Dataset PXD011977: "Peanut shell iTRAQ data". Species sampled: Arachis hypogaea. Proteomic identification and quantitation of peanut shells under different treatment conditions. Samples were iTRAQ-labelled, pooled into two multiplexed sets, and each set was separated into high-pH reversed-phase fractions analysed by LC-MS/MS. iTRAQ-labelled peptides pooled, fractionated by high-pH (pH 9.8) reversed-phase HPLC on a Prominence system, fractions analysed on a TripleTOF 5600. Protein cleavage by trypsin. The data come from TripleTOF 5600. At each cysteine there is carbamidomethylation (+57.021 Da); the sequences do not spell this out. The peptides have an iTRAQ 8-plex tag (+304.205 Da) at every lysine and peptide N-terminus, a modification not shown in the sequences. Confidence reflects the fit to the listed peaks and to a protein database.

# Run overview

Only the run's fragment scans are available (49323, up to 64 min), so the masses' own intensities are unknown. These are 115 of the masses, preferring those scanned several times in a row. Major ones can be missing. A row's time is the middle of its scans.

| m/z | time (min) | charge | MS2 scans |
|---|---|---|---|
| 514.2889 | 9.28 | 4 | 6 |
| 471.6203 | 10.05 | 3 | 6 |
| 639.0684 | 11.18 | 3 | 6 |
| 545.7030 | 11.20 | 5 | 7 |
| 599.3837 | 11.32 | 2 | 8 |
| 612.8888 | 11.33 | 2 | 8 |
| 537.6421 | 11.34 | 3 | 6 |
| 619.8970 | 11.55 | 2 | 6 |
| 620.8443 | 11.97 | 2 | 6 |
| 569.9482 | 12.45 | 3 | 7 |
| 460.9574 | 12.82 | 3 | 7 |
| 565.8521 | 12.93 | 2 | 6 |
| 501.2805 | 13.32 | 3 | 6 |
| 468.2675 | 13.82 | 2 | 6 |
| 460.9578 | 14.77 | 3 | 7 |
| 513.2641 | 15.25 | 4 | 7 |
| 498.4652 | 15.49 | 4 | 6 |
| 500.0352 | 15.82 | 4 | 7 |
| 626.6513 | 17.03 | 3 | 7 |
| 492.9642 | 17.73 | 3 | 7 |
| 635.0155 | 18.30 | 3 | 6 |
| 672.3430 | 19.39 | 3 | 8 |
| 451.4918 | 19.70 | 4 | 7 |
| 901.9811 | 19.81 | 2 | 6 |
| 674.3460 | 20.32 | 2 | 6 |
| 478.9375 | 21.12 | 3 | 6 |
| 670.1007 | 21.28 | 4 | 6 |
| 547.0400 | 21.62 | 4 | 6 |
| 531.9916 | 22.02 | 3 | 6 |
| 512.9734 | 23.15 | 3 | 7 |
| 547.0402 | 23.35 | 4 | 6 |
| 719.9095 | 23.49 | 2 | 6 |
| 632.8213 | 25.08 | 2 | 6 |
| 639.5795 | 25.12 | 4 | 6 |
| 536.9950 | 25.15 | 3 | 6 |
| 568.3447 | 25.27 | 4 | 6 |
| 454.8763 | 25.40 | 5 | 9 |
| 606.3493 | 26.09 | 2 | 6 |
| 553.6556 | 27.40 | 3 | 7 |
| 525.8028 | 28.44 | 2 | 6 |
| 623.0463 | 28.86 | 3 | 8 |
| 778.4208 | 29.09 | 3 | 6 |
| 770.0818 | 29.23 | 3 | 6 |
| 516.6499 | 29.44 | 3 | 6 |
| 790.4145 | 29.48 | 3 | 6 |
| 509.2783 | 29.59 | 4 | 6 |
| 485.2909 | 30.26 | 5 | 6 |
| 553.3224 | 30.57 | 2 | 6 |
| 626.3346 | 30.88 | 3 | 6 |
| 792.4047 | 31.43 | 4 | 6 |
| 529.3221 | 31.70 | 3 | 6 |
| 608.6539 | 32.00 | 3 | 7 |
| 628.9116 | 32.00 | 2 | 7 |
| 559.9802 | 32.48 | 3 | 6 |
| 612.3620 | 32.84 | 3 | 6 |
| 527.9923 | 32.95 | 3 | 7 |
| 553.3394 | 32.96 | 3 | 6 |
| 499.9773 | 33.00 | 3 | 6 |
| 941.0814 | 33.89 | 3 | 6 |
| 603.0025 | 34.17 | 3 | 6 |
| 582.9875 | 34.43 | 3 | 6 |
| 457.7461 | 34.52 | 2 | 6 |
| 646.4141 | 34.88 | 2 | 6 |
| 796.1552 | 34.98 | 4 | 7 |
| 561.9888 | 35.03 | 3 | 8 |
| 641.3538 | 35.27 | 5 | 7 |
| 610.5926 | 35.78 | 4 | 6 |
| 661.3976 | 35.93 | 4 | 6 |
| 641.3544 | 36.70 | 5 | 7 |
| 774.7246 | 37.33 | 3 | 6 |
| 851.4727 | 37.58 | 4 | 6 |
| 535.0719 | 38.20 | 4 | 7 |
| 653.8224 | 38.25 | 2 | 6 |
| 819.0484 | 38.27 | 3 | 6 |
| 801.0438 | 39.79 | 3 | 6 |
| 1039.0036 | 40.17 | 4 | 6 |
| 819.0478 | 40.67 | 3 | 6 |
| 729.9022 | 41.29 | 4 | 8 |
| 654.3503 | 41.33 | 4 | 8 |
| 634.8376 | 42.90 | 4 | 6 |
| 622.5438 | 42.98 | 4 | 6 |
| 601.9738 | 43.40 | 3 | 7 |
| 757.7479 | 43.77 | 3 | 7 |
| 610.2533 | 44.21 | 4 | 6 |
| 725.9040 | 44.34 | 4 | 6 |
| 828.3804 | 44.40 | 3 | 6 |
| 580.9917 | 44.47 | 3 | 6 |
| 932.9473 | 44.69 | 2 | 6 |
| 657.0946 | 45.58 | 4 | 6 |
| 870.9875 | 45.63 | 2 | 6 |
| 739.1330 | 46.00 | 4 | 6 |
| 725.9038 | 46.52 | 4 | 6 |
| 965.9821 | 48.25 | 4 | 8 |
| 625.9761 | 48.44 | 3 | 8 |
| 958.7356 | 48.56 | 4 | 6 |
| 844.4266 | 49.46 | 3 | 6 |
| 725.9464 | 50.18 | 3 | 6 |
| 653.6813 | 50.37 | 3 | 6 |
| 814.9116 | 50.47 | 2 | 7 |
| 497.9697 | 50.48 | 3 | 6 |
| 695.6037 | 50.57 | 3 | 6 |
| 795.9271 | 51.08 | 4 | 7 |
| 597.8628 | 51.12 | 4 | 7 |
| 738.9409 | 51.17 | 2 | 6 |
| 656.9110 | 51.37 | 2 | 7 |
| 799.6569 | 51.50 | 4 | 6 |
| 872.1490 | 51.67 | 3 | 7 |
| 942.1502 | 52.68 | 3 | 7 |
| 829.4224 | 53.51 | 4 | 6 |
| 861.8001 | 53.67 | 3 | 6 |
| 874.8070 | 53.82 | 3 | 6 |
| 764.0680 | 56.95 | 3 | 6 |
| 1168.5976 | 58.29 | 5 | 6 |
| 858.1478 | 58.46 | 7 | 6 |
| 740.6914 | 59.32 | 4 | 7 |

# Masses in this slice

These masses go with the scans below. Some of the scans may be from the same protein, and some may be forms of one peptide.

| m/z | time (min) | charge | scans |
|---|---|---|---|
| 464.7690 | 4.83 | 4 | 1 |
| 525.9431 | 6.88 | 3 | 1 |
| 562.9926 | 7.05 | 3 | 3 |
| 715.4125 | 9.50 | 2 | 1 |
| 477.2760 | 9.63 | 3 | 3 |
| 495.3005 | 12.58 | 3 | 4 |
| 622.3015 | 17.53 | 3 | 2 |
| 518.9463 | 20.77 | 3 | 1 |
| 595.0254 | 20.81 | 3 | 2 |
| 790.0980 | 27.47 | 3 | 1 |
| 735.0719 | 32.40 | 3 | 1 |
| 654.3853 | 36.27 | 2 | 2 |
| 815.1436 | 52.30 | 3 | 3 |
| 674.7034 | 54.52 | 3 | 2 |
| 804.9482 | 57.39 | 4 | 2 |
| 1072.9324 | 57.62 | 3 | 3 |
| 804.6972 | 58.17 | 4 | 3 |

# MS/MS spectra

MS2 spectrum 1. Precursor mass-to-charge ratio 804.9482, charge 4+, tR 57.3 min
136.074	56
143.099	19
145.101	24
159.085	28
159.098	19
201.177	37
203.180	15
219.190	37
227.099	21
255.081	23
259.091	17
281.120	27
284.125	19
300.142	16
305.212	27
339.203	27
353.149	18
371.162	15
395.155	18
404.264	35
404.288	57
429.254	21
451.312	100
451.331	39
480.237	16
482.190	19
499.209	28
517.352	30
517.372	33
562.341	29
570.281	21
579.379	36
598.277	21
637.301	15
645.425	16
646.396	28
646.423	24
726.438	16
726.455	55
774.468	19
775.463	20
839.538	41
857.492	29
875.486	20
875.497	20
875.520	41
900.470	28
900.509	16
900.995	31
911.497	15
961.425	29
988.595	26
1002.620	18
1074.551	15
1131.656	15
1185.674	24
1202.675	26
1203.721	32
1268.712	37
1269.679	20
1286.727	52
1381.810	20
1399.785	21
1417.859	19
Ion assignments: 451.312 = y1, 579.379 = y2, 726.438 = y3, 839.538 = y4, 1131.656 = y6, 1202.675 = y7, 900.470 = y13^2, 404.288 = b1, 517.372 = b2, 646.396 = b3, 774.468 = b4, 875.520 = b5, 988.595 = b6, 562.341 = y2-NH3, 857.492 = b5-H2O, 1185.674 = b8-H2O, 1286.727 = b9-H2O, 1399.785 = b10-H2O, 284.125 = internal PEG, 136.074 = Imm-Y, 305.212 = whole tag
Plausible peptides:
  VIEQTLNTTIPEGSQVAEYLFQK (0.99)

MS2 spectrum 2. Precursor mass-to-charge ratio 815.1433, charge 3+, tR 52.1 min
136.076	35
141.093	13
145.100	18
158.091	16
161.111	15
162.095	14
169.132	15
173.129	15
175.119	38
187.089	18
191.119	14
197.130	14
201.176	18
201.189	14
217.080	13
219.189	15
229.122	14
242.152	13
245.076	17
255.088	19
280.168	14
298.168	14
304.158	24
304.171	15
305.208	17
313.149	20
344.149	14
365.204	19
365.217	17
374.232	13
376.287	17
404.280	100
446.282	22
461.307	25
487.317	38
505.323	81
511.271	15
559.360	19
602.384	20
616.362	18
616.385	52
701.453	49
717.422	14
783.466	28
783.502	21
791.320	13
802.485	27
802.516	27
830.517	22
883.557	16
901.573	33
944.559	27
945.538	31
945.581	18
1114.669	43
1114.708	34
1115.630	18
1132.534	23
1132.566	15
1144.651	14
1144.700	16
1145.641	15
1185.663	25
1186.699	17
Ion assignments: 175.119 = y1, 559.360 = y5, 616.385 = y6, 830.517 = y8, 944.559 = y9, 1114.669 = y11, 404.280 = b1, 505.323 = b2, 602.384 = b3, 701.453 = b4, 802.485 = b5, 901.573 = b6, 1144.651 = b8, 158.091 = y1-NH3, 487.317 = b2-H2O, 883.557 = b6-H2O, 376.287 = a1, 197.130 = internal PV, 242.152 = internal LAG
Plausible peptides:
  VTPVTVNELAGLNTLGISLAR with an M+1 precursor (0.30)
  VTPVTVN[+0.9840]ELAGLNTLGISLAR (0.30)
  VTPVTVNELAGLN[+0.9840]TLGISLAR (0.20)

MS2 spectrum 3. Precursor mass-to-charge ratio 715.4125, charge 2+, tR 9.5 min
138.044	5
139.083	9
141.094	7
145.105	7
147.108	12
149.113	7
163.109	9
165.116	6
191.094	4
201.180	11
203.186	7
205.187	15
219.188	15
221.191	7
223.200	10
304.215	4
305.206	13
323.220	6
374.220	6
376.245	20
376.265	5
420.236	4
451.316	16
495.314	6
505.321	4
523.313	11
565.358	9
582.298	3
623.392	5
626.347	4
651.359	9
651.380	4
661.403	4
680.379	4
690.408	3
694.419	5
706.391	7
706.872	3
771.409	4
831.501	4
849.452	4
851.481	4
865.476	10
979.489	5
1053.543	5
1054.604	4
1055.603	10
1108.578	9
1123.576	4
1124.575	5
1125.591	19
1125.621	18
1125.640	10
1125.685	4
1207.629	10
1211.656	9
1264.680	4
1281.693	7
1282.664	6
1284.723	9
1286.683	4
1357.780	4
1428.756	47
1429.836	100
Ion assignments: 451.316 = y1, 565.358 = y2, 680.379 = y3, 1054.604 = y6, 376.245 = b1, 523.313 = b2, 651.380 = b3, 865.476 = b5, 495.314 = a2, 623.392 = a3
Plausible peptides:
  AFQVDNK (0.90)

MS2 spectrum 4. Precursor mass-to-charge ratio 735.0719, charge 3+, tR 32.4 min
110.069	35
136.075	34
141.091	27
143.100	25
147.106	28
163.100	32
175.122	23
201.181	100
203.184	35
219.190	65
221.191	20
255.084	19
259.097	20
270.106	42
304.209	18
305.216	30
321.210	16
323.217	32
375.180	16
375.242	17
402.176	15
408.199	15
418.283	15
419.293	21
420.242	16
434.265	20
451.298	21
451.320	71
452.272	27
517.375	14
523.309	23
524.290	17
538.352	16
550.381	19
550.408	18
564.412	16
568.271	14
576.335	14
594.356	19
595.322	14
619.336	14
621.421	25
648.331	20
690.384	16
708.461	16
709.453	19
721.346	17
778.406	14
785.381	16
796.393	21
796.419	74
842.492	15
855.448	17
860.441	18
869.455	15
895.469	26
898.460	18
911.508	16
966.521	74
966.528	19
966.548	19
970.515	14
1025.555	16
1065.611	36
Ion assignments: 451.320 = y1, 550.381 = y2, 621.421 = y3, 708.461 = y4, 1025.555 = y7, 452.272 = b1, 523.309 = b2, 594.356 = b3, 796.419 = b5, 895.469 = b6, 966.521 = b7, 576.335 = b3-H2O, 778.406 = b5-H2O
Plausible peptides:
  FAASDVAVLDSDSAVK (0.99)

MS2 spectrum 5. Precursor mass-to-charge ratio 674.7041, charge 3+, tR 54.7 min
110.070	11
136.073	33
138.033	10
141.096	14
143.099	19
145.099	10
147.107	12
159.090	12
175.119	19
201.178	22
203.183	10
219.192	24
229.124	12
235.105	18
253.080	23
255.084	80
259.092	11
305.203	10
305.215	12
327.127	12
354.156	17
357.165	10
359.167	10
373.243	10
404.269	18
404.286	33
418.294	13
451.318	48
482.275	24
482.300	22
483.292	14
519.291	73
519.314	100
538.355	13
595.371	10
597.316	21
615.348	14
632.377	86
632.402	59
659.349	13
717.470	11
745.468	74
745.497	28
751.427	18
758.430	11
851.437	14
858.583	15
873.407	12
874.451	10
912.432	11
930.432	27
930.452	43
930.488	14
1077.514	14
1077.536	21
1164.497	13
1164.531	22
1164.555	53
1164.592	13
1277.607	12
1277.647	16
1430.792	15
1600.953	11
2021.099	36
Ion assignments: 175.119 = y1, 482.275 = y4, 597.316 = y5, 873.407 = y7, 930.452 = y8, 1077.514 = y9, 1164.555 = y10, 1277.647 = y11, 404.286 = b1, 519.314 = b2, 632.402 = b3, 745.468 = b4, 858.583 = b5, 912.432 = y8-H2O, 110.070 = Imm-H, 305.215 = whole tag
Plausible peptides:
  VDILISFGFEDHVAR (0.99)

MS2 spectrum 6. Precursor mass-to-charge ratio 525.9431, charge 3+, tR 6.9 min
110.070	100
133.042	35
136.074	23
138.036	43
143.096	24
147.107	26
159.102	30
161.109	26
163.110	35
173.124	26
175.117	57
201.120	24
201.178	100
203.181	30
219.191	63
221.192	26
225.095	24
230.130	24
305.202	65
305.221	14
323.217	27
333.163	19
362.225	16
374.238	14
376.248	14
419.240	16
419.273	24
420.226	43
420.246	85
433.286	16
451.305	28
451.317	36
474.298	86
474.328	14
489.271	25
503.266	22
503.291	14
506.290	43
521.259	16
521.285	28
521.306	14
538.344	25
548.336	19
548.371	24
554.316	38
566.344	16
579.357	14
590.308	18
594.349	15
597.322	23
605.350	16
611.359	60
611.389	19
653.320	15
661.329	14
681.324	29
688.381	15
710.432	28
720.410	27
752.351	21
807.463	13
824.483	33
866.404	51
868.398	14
Ion assignments: 175.117 = y1, 474.298 = y4, 611.359 = y5, 710.432 = y6, 824.483 = y7, 420.246 = b1, 521.285 = b2, 681.324 = b3, 752.351 = b4, 866.404 = b5, 807.463 = y7-NH3, 653.320 = a3, 110.070 = Imm-H, 133.042 = Imm-C(cam)
Plausible peptides:
  N[+0.9840]TCANVHSIVR (0.99)

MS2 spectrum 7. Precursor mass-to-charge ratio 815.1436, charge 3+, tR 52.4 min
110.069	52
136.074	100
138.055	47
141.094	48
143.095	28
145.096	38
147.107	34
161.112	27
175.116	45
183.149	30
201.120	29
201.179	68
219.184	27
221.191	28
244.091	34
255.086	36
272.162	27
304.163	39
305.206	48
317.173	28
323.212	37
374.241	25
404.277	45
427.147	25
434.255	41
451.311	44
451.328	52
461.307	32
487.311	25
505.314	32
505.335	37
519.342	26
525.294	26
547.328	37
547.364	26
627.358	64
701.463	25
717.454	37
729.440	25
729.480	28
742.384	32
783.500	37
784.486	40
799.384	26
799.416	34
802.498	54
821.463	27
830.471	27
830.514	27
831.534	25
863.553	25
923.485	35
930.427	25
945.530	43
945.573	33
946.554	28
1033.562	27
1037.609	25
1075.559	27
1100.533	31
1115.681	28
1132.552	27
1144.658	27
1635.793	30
Ion assignments: 175.116 = y1, 830.514 = y8, 945.530 = y9, 821.463 = y16^2, 404.277 = b1, 505.335 = b2, 701.463 = b4, 802.498 = b5, 1144.658 = b8, 487.311 = b2-H2O, 784.486 = b5-H2O
Plausible peptides:
  VTPVTVNELAGLN[+0.9840]TLGISLAR (0.80)

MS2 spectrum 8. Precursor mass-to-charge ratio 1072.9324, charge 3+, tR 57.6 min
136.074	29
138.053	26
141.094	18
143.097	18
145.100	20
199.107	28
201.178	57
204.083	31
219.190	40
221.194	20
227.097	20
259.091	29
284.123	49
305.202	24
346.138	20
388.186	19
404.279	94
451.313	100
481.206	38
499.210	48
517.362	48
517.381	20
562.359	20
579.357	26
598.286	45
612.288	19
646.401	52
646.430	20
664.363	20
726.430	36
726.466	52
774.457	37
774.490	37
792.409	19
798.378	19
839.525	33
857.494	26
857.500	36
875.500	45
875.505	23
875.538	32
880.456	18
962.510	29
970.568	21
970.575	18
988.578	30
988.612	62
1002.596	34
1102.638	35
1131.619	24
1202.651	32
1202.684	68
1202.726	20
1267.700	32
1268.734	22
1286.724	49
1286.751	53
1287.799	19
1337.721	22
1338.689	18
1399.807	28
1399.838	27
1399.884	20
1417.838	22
The same neutral mass as scan 1, at another charge and at about the same time. Recurring here: that scan's b3, b4, b5, b6, y1, y3, y4 and y7.
Ion assignments: 451.313 = y1, 726.430 = y3, 839.525 = y4, 1002.596 = y5, 1131.619 = y6, 1202.684 = y7, 404.279 = b1, 517.362 = b2, 646.401 = b3, 774.457 = b4, 875.505 = b5, 988.612 = b6, 1102.638 = b7, 1417.838 = b10, 562.359 = y2-NH3, 857.500 = b5-H2O, 970.575 = b6-H2O, 1286.724 = b9-H2O, 1399.807 = b10-H2O, 284.123 = internal PEG, 499.210 = internal PEGSQ, 136.074 = Imm-Y
Plausible peptides:
  VIEQTLNTTIPEGSQVAEYLFQK (0.98)

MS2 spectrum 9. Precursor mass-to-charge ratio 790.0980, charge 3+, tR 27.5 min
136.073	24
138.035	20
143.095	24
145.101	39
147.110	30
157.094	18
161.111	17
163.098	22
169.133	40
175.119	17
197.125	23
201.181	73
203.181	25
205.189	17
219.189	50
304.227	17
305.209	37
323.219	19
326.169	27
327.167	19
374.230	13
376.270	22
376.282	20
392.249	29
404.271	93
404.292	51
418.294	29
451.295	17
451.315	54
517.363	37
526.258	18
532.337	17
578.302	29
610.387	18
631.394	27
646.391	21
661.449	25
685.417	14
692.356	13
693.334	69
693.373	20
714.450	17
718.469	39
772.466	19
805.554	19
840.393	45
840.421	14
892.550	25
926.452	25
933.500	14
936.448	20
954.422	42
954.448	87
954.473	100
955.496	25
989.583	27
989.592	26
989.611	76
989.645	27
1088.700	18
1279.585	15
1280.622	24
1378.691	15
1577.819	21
Ion assignments: 451.315 = y1, 661.449 = y3, 718.469 = y4, 892.550 = y6, 989.592 = y7, 392.249 = b1, 578.302 = b3, 693.334 = b4, 840.393 = b5, 954.448 = b6, 1378.691 = b10, 936.448 = b6-H2O, 926.452 = a6, 326.169 = internal PVE, 305.209 = whole tag
Plausible peptides:
  SADDFNPVEVPSSGPLK with an M+1 precursor (0.99)

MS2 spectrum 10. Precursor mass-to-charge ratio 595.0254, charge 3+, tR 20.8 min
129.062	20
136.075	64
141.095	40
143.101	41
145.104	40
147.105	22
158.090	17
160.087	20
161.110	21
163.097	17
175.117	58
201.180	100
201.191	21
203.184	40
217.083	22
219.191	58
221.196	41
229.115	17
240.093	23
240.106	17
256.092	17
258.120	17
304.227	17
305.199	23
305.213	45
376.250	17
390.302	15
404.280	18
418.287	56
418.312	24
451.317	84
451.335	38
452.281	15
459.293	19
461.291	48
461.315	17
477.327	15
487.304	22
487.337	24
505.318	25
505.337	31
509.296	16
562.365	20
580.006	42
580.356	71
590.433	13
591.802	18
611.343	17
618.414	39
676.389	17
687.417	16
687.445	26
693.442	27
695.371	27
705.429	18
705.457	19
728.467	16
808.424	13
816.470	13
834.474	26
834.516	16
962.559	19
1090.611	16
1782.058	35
Ion assignments: 451.317 = y1, 580.356 = y2, 693.442 = y3, 505.337 = b2, 618.414 = b3, 705.457 = b4, 834.474 = b5, 962.559 = b6, 1090.611 = b7, 687.445 = b4-H2O, 816.470 = b5-H2O, 390.302 = a1, 477.327 = a2, 305.213 = whole tag
Plausible peptides:
  LSLSEQQLEK (0.90)

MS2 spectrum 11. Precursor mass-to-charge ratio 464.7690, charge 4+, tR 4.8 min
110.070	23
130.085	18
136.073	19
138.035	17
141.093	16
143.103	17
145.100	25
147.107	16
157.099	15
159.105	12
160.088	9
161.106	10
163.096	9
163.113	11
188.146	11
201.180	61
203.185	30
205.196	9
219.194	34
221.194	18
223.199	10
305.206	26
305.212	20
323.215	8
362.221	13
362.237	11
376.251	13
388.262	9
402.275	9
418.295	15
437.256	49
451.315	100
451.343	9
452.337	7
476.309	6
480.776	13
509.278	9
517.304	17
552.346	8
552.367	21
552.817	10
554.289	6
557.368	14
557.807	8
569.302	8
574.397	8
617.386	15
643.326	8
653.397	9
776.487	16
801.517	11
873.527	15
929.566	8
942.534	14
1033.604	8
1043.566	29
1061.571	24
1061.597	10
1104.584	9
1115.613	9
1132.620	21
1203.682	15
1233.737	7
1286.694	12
Ion assignments: 451.315 = y1, 552.367 = y2, 418.295 = b1, 574.397 = b2, 437.256 = b5^2, 480.776 = b6^2, 1061.597 = b7, 1132.620 = b8, 1203.682 = b9, 557.368 = b2-NH3, 942.534 = b6-H2O, 1043.566 = b7-H2O, 1115.613 = b8-NH3, 557.807 = b8-H2O^2, 1286.694 = b10-H2O, 305.212 = whole tag
Plausible peptides:
  IRPSN[+0.9840]STAATTK (0.95)

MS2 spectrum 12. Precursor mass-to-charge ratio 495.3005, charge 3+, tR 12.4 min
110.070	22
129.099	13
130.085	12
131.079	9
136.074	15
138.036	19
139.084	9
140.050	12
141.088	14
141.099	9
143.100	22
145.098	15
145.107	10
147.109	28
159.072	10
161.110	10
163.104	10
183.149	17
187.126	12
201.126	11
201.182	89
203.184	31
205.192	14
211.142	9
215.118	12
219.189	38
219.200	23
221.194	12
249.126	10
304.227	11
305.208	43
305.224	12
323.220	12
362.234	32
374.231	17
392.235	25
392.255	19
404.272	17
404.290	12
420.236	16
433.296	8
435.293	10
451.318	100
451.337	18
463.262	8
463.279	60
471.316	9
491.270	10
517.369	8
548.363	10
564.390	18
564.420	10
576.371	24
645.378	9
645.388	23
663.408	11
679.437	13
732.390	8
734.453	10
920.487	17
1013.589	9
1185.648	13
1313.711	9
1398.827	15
Ion assignments: 451.318 = y1, 679.437 = y3, 463.279 = b2, 576.371 = b3, 663.408 = b4, 920.487 = b7, 645.388 = b4-H2O, 435.293 = a2, 548.363 = a3
Plausible peptides:
  SAISAADIK (0.99)

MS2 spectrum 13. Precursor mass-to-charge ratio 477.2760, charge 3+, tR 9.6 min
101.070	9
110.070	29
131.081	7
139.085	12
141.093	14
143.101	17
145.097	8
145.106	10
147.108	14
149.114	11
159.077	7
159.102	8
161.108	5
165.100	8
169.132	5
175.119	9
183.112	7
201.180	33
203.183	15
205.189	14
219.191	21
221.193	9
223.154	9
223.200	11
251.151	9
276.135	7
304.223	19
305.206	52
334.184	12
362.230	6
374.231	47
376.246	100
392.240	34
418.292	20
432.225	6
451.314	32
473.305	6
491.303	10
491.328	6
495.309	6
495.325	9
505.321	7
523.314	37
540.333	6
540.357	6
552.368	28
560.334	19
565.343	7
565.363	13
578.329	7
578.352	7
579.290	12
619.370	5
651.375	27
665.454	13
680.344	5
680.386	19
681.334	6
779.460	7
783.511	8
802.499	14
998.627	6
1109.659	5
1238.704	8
Same neutral mass as scan 3, in a different charge state and at about the same time. Shared peaks include that scan's b1, b2, b3, y1, y2 and y3.
Ion assignments: 451.314 = y1, 565.363 = y2, 680.386 = y3, 779.460 = y4, 376.246 = b1, 523.314 = b2, 651.375 = b3, 495.325 = a2, 101.070 = Imm-Q
Plausible peptides:
  AFQVDNK (0.99)

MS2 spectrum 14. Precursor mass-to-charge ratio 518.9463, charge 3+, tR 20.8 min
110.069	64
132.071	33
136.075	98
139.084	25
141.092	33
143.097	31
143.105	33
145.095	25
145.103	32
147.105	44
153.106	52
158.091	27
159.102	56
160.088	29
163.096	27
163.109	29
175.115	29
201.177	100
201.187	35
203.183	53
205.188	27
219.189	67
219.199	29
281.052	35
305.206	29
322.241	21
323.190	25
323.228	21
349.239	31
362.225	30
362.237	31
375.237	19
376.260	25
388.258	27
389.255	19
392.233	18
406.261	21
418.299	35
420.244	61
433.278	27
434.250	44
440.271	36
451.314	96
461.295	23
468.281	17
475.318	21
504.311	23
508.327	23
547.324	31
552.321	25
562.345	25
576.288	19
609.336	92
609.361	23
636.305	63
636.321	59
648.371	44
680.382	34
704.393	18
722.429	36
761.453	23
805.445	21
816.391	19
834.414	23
Ion assignments: 451.314 = y1, 680.382 = y4, 406.261 = b1, 704.393 = b5, 834.414 = y6-NH3
Plausible peptides:
  TSGPGGNGGDK (0.50)

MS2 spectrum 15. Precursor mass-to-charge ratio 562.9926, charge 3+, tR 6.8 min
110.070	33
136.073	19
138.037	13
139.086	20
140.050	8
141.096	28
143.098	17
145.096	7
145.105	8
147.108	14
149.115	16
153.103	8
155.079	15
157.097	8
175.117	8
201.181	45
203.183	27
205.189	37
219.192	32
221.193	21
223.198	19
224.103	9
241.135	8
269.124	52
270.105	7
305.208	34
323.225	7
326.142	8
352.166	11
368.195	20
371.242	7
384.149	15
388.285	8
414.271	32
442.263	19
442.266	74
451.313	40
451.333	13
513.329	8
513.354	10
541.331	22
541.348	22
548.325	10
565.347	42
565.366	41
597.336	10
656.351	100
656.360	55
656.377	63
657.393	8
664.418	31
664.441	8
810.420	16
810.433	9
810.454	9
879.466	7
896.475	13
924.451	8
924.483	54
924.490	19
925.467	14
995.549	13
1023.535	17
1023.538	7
Ion assignments: 451.313 = y1, 565.366 = y2, 664.441 = y3, 442.266 = b1, 541.348 = b2, 656.360 = b3, 810.433 = b5, 924.483 = b6, 1023.538 = b7, 548.325 = y2-NH3, 414.271 = a1, 513.354 = a2, 896.475 = a6, 995.549 = a7, 269.124 = internal PGN, 270.105 = internal DPG, 384.149 = internal DPGN, 110.070 = Imm-H, 305.208 = whole tag
Plausible peptides:
  HVDPGNVVNK (0.99)

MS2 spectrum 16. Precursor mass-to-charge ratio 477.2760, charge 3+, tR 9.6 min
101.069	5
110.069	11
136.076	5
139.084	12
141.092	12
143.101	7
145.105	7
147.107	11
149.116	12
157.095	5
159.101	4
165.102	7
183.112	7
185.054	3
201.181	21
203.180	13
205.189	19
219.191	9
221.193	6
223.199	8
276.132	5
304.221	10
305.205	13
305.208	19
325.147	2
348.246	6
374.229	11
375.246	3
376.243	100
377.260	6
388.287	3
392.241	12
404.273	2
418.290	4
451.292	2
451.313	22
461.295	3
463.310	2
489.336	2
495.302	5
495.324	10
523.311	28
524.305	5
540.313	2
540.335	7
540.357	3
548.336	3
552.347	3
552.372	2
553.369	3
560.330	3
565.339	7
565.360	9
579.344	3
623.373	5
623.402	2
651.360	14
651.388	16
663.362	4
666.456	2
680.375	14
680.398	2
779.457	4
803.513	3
The same precursor as scan 13 and at about the same time. The peaks in common include that scan's b1, b2, b3, y1, y2, y3 and y4.
Ion assignments: 451.313 = y1, 565.360 = y2, 680.398 = y3, 779.457 = y4, 376.243 = b1, 523.311 = b2, 651.388 = b3, 548.336 = y2-NH3, 663.362 = y3-NH3, 495.324 = a2, 623.373 = a3
Plausible peptides:
  AFQVDNK (0.99)

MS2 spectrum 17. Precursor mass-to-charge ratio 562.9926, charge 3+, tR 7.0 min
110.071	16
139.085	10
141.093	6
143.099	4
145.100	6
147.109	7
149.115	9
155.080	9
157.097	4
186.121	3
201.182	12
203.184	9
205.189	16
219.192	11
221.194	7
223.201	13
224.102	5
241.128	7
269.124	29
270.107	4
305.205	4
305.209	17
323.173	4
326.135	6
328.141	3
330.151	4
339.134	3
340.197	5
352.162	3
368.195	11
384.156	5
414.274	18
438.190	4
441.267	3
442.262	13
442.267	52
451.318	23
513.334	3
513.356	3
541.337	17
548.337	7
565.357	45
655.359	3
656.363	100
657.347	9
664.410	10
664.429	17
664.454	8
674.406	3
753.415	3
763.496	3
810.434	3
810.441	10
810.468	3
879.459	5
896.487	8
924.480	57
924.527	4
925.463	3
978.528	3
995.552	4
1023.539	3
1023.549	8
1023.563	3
Same precursor as scan 15 and at about the same time. Recurring here: scan 15's b2, b3, b5, b6, b7, y1, y2 and y3.
Ion assignments: 451.318 = y1, 565.357 = y2, 664.429 = y3, 763.496 = y4, 442.267 = b1, 541.337 = b2, 656.363 = b3, 753.415 = b4, 810.441 = b5, 924.480 = b6, 1023.549 = b7, 548.337 = y2-NH3, 414.274 = a1, 896.487 = a6, 995.552 = a7, 155.080 = internal PG, 269.124 = internal PGN, 270.107 = internal DPG, 110.071 = Imm-H, 305.209 = whole tag
Plausible peptides:
  HVDPGNVVNK (0.99)

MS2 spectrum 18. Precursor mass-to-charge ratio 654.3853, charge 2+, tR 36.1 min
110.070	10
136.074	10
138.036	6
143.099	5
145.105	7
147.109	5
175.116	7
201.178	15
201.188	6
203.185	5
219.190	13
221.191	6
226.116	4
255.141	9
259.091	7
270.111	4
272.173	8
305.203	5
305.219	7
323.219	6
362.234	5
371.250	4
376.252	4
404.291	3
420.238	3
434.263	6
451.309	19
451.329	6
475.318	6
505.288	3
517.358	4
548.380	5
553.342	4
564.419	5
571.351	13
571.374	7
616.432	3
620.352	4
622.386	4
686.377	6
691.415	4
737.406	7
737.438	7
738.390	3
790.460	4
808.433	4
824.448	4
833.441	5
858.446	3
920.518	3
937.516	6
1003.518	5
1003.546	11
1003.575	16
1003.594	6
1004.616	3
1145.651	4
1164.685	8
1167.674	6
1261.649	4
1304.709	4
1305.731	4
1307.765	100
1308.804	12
Ion assignments: 175.116 = y1, 272.173 = y2, 571.351 = y5, 686.377 = y6, 833.441 = y7, 362.234 = b1, 475.318 = b2, 622.386 = b3, 737.406 = b4, 824.448 = b5, 937.516 = b6, 255.141 = y2-NH3, 553.342 = y5-H2O
Plausible peptides:
  GLFDSIVPR (0.99)

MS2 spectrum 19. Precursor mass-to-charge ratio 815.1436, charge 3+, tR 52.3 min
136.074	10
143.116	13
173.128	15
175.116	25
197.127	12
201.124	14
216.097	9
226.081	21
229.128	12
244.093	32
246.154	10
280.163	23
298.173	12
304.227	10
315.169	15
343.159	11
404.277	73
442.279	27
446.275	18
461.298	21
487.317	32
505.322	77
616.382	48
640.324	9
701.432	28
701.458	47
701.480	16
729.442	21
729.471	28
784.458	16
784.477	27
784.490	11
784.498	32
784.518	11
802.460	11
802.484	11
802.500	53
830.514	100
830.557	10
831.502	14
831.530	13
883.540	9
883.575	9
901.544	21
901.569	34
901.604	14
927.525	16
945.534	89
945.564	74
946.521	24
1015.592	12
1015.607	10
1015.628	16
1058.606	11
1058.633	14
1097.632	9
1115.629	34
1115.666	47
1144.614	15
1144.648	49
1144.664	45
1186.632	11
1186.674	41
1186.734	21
Ion assignments: 175.116 = y1, 246.154 = y2, 446.275 = y4, 616.382 = y6, 729.471 = y7, 830.514 = y8, 945.534 = y9, 1058.633 = y10, 1115.629 = y11, 1186.674 = y12, 404.277 = b1, 505.322 = b2, 701.458 = b4, 802.500 = b5, 901.569 = b6, 1015.607 = b7, 1144.648 = b8, 229.128 = y2-NH3, 927.525 = y9-H2O, 1097.632 = y11-H2O, 487.317 = b2-H2O, 784.490 = b5-H2O, 883.540 = b6-H2O, 173.128 = internal VT-CO, 197.127 = internal PV, 201.124 = internal VT, 216.097 = internal NE-CO, 226.081 = internal NE-H2O, 244.093 = internal NE, 280.163 = internal TPV-H2O, 298.173 = internal TPV, 343.159 = internal VNE, 640.324 = internal PVTVNE
Plausible peptides:
  VTPVTVNELAGLN[+0.9840]TLGISLAR (0.98)

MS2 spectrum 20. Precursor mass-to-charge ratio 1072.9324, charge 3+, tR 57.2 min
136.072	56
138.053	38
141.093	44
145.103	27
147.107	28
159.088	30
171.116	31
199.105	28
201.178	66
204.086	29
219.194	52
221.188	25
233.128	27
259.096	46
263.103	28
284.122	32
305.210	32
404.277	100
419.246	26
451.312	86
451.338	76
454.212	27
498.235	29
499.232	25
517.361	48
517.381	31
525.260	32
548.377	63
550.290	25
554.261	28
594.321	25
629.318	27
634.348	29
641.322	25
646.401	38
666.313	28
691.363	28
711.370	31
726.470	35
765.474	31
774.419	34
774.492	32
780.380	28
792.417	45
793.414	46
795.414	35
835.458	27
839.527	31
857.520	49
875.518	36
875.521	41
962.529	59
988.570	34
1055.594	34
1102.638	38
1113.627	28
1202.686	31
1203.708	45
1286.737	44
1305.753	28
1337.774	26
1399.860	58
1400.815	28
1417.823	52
The same precursor as scan 8 and at about the same time. Shared peaks include that scan's b2, b3, b5, b7, b10, y1, y4 and y7.
Ion assignments: 451.312 = y1, 839.527 = y4, 1202.686 = y7, 404.277 = b1, 517.361 = b2, 646.401 = b3, 875.518 = b5, 1102.638 = b7, 1203.708 = b8, 1417.823 = b10, 1113.627 = y6-H2O, 857.520 = b5-H2O, 1286.737 = b9-H2O, 1400.815 = b10-NH3, 284.122 = internal PEG, 305.210 = whole tag
Plausible peptides:
  VIEQTLNTTIPEGSQVAEYLFQK (0.80)
  VIEQTLNTTIPEGSQVAQYLFQK with an M+1 precursor (0.10)

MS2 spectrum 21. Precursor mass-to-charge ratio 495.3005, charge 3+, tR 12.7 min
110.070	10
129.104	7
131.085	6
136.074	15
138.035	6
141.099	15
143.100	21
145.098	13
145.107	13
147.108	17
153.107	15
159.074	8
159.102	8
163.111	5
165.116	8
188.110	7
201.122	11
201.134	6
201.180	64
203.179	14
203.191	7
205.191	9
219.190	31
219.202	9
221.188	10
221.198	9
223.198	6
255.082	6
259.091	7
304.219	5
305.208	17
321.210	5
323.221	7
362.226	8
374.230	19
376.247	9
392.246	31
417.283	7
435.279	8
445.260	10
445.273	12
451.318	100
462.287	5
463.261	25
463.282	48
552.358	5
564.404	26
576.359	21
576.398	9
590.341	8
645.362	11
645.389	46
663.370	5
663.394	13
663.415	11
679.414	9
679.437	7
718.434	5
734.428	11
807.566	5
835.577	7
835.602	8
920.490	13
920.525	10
Same precursor as scan 12 and at about the same time. Recurring here: that scan's b2, b3, b4, b7, y1 and y3.
Ion assignments: 451.318 = y1, 564.404 = y2, 679.437 = y3, 392.246 = b1, 463.282 = b2, 576.359 = b3, 663.394 = b4, 734.428 = b5, 920.490 = b7, 445.273 = b2-H2O, 645.389 = b4-H2O, 435.279 = a2
Plausible peptides:
  SAISAADIK (0.99)

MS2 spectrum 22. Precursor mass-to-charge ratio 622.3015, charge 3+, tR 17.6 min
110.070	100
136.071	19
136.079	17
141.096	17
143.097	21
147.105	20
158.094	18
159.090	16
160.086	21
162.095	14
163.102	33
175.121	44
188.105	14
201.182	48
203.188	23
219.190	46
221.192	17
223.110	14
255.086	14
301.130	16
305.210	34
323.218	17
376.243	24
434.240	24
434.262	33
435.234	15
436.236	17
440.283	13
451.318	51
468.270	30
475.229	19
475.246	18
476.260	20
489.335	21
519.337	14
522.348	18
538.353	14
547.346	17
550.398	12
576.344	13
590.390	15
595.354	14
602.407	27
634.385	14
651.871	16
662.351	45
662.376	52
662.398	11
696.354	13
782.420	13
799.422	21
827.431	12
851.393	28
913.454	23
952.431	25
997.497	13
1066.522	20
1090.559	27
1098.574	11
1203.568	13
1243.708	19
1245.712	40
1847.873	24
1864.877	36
Ion assignments: 175.121 = y1, 475.246 = y3, 851.393 = y6, 952.431 = y7, 434.262 = b1, 547.346 = b2, 662.376 = b3, 799.422 = b4, 158.094 = y1-NH3, 997.497 = b6-NH3, 634.385 = a3, 110.070 = Imm-H, 159.090 = Imm-W
Plausible peptides:
  ELDHNTNFDWNR (0.99)

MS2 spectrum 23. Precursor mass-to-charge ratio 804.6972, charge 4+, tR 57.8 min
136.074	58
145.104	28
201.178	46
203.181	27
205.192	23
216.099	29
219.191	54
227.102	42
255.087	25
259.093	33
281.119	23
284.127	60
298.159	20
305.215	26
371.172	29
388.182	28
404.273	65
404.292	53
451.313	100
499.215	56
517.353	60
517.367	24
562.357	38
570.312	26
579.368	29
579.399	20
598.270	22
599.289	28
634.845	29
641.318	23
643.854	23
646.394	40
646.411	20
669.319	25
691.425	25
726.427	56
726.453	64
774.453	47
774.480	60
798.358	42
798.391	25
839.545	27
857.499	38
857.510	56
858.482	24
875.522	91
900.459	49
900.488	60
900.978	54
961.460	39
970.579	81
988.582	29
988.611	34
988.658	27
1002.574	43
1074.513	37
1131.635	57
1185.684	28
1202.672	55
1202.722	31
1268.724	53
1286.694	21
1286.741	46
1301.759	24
Ion assignments: 451.313 = y1, 579.368 = y2, 726.453 = y3, 839.545 = y4, 1002.574 = y5, 517.367 = b2, 646.411 = b3, 774.453 = b4, 875.522 = b5, 988.611 = b6, 562.357 = y2-NH3, 857.499 = b5-H2O, 858.482 = b5-NH3, 970.579 = b6-H2O, 1185.684 = b8-H2O, 1286.741 = b9-H2O, 284.127 = internal PEG, 499.215 = internal PEGSQ, 136.074 = Imm-Y, 305.215 = whole tag
Plausible peptides:
  VIEQTLNTTIPEGSQVAQYLFQK (0.90)

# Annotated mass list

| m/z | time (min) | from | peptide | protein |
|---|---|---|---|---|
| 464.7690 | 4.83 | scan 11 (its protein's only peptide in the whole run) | IRPSN[+0.9840]STAATTK | TPX2 C-terminal domain-containing protein (A0A445CW71) (rests on one peptide) |
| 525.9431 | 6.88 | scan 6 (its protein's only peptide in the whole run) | N[+0.9840]TCANVHSIVR | Peroxidase (A0A445DIQ5) (rests on one peptide) |
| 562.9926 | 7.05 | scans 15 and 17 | HVDPGNVVNK | Germin-like protein (A0A445CP58) |
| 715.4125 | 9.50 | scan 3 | AFQVDNK | Germin-like protein (A0A445CP58) |
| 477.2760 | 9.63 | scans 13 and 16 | AFQVDNK | Germin-like protein (A0A445CP58) |
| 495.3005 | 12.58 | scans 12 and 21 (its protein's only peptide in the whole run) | SAISAADIK | Signal recognition particle receptor subunit beta (A0A444ZV93) (rests on one peptide) |
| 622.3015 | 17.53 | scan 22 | ELDHNTNFDWNR | Ubiquitin carboxyl-terminal hydrolase (A0A444Y4Z0) |
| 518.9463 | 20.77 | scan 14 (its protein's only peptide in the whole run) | TSGPGGNGGDK (uncertain) | Inactive purple acid phosphatase-like protein (A0A445CCT6), if the peptide is right (rests on one peptide) |
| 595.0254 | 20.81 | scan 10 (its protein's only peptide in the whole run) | LSLSEQQLEK | Phosphoinositide phospholipase C (A0A444YDD7) (rests on one peptide) |
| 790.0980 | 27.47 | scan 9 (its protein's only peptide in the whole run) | SADDFNPVEVPSSGPLK with an M+1 precursor | CP-type G domain-containing protein (A0A445BDX9) (rests on one peptide) |
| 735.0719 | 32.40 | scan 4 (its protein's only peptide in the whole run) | FAASDVAVLDSDSAVK | Thioredoxin domain-containing protein (A0A445APB3) (rests on one peptide) |
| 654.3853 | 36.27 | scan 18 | GLFDSIVPR | accD2 |
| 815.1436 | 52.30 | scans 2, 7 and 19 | VTPVTVNELAGLN[+0.9840]TLGISLAR | Germin-like protein (A0A445CP58) |
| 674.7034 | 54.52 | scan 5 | VDILISFGFEDHVAR | Ubiquitin carboxyl-terminal hydrolase (A0A444Y4Z0) |
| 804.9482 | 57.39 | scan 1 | VIEQTLNTTIPEGSQVAEYLFQK | accD2 |
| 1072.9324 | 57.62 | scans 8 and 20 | VIEQTLNTTIPEGSQVAEYLFQK | accD2 |
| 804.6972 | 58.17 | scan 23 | VIEQTLNTTIPEGSQVAQYLFQK | a variant or close relative of accD2 |

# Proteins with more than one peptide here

- Scans 1, 8, 18 and 23: 3 peptides of Acetyl-coenzyme A carboxylase carboxyl transferase subunit beta, chloroplastic (accD2, E6Y6S1) or of its close relatives. Scan 20 may belong here too.
- Scans 2, 3, 13, 15, 16, 17 and 19: 3 peptides of Germin-like protein (Ahy_A06g027608, A0A445CP58). These scans cover residues 85-94, 99-119 and 226-232 of its 246 residues. Scan 7 may belong here too.
- Scans 5 and 22: 2 peptides of Ubiquitin carboxyl-terminal hydrolase (Ahy_B08g092859, A0A444Y4Z0). These scans cover residues 286-297 and 688-702 of its 810 residues.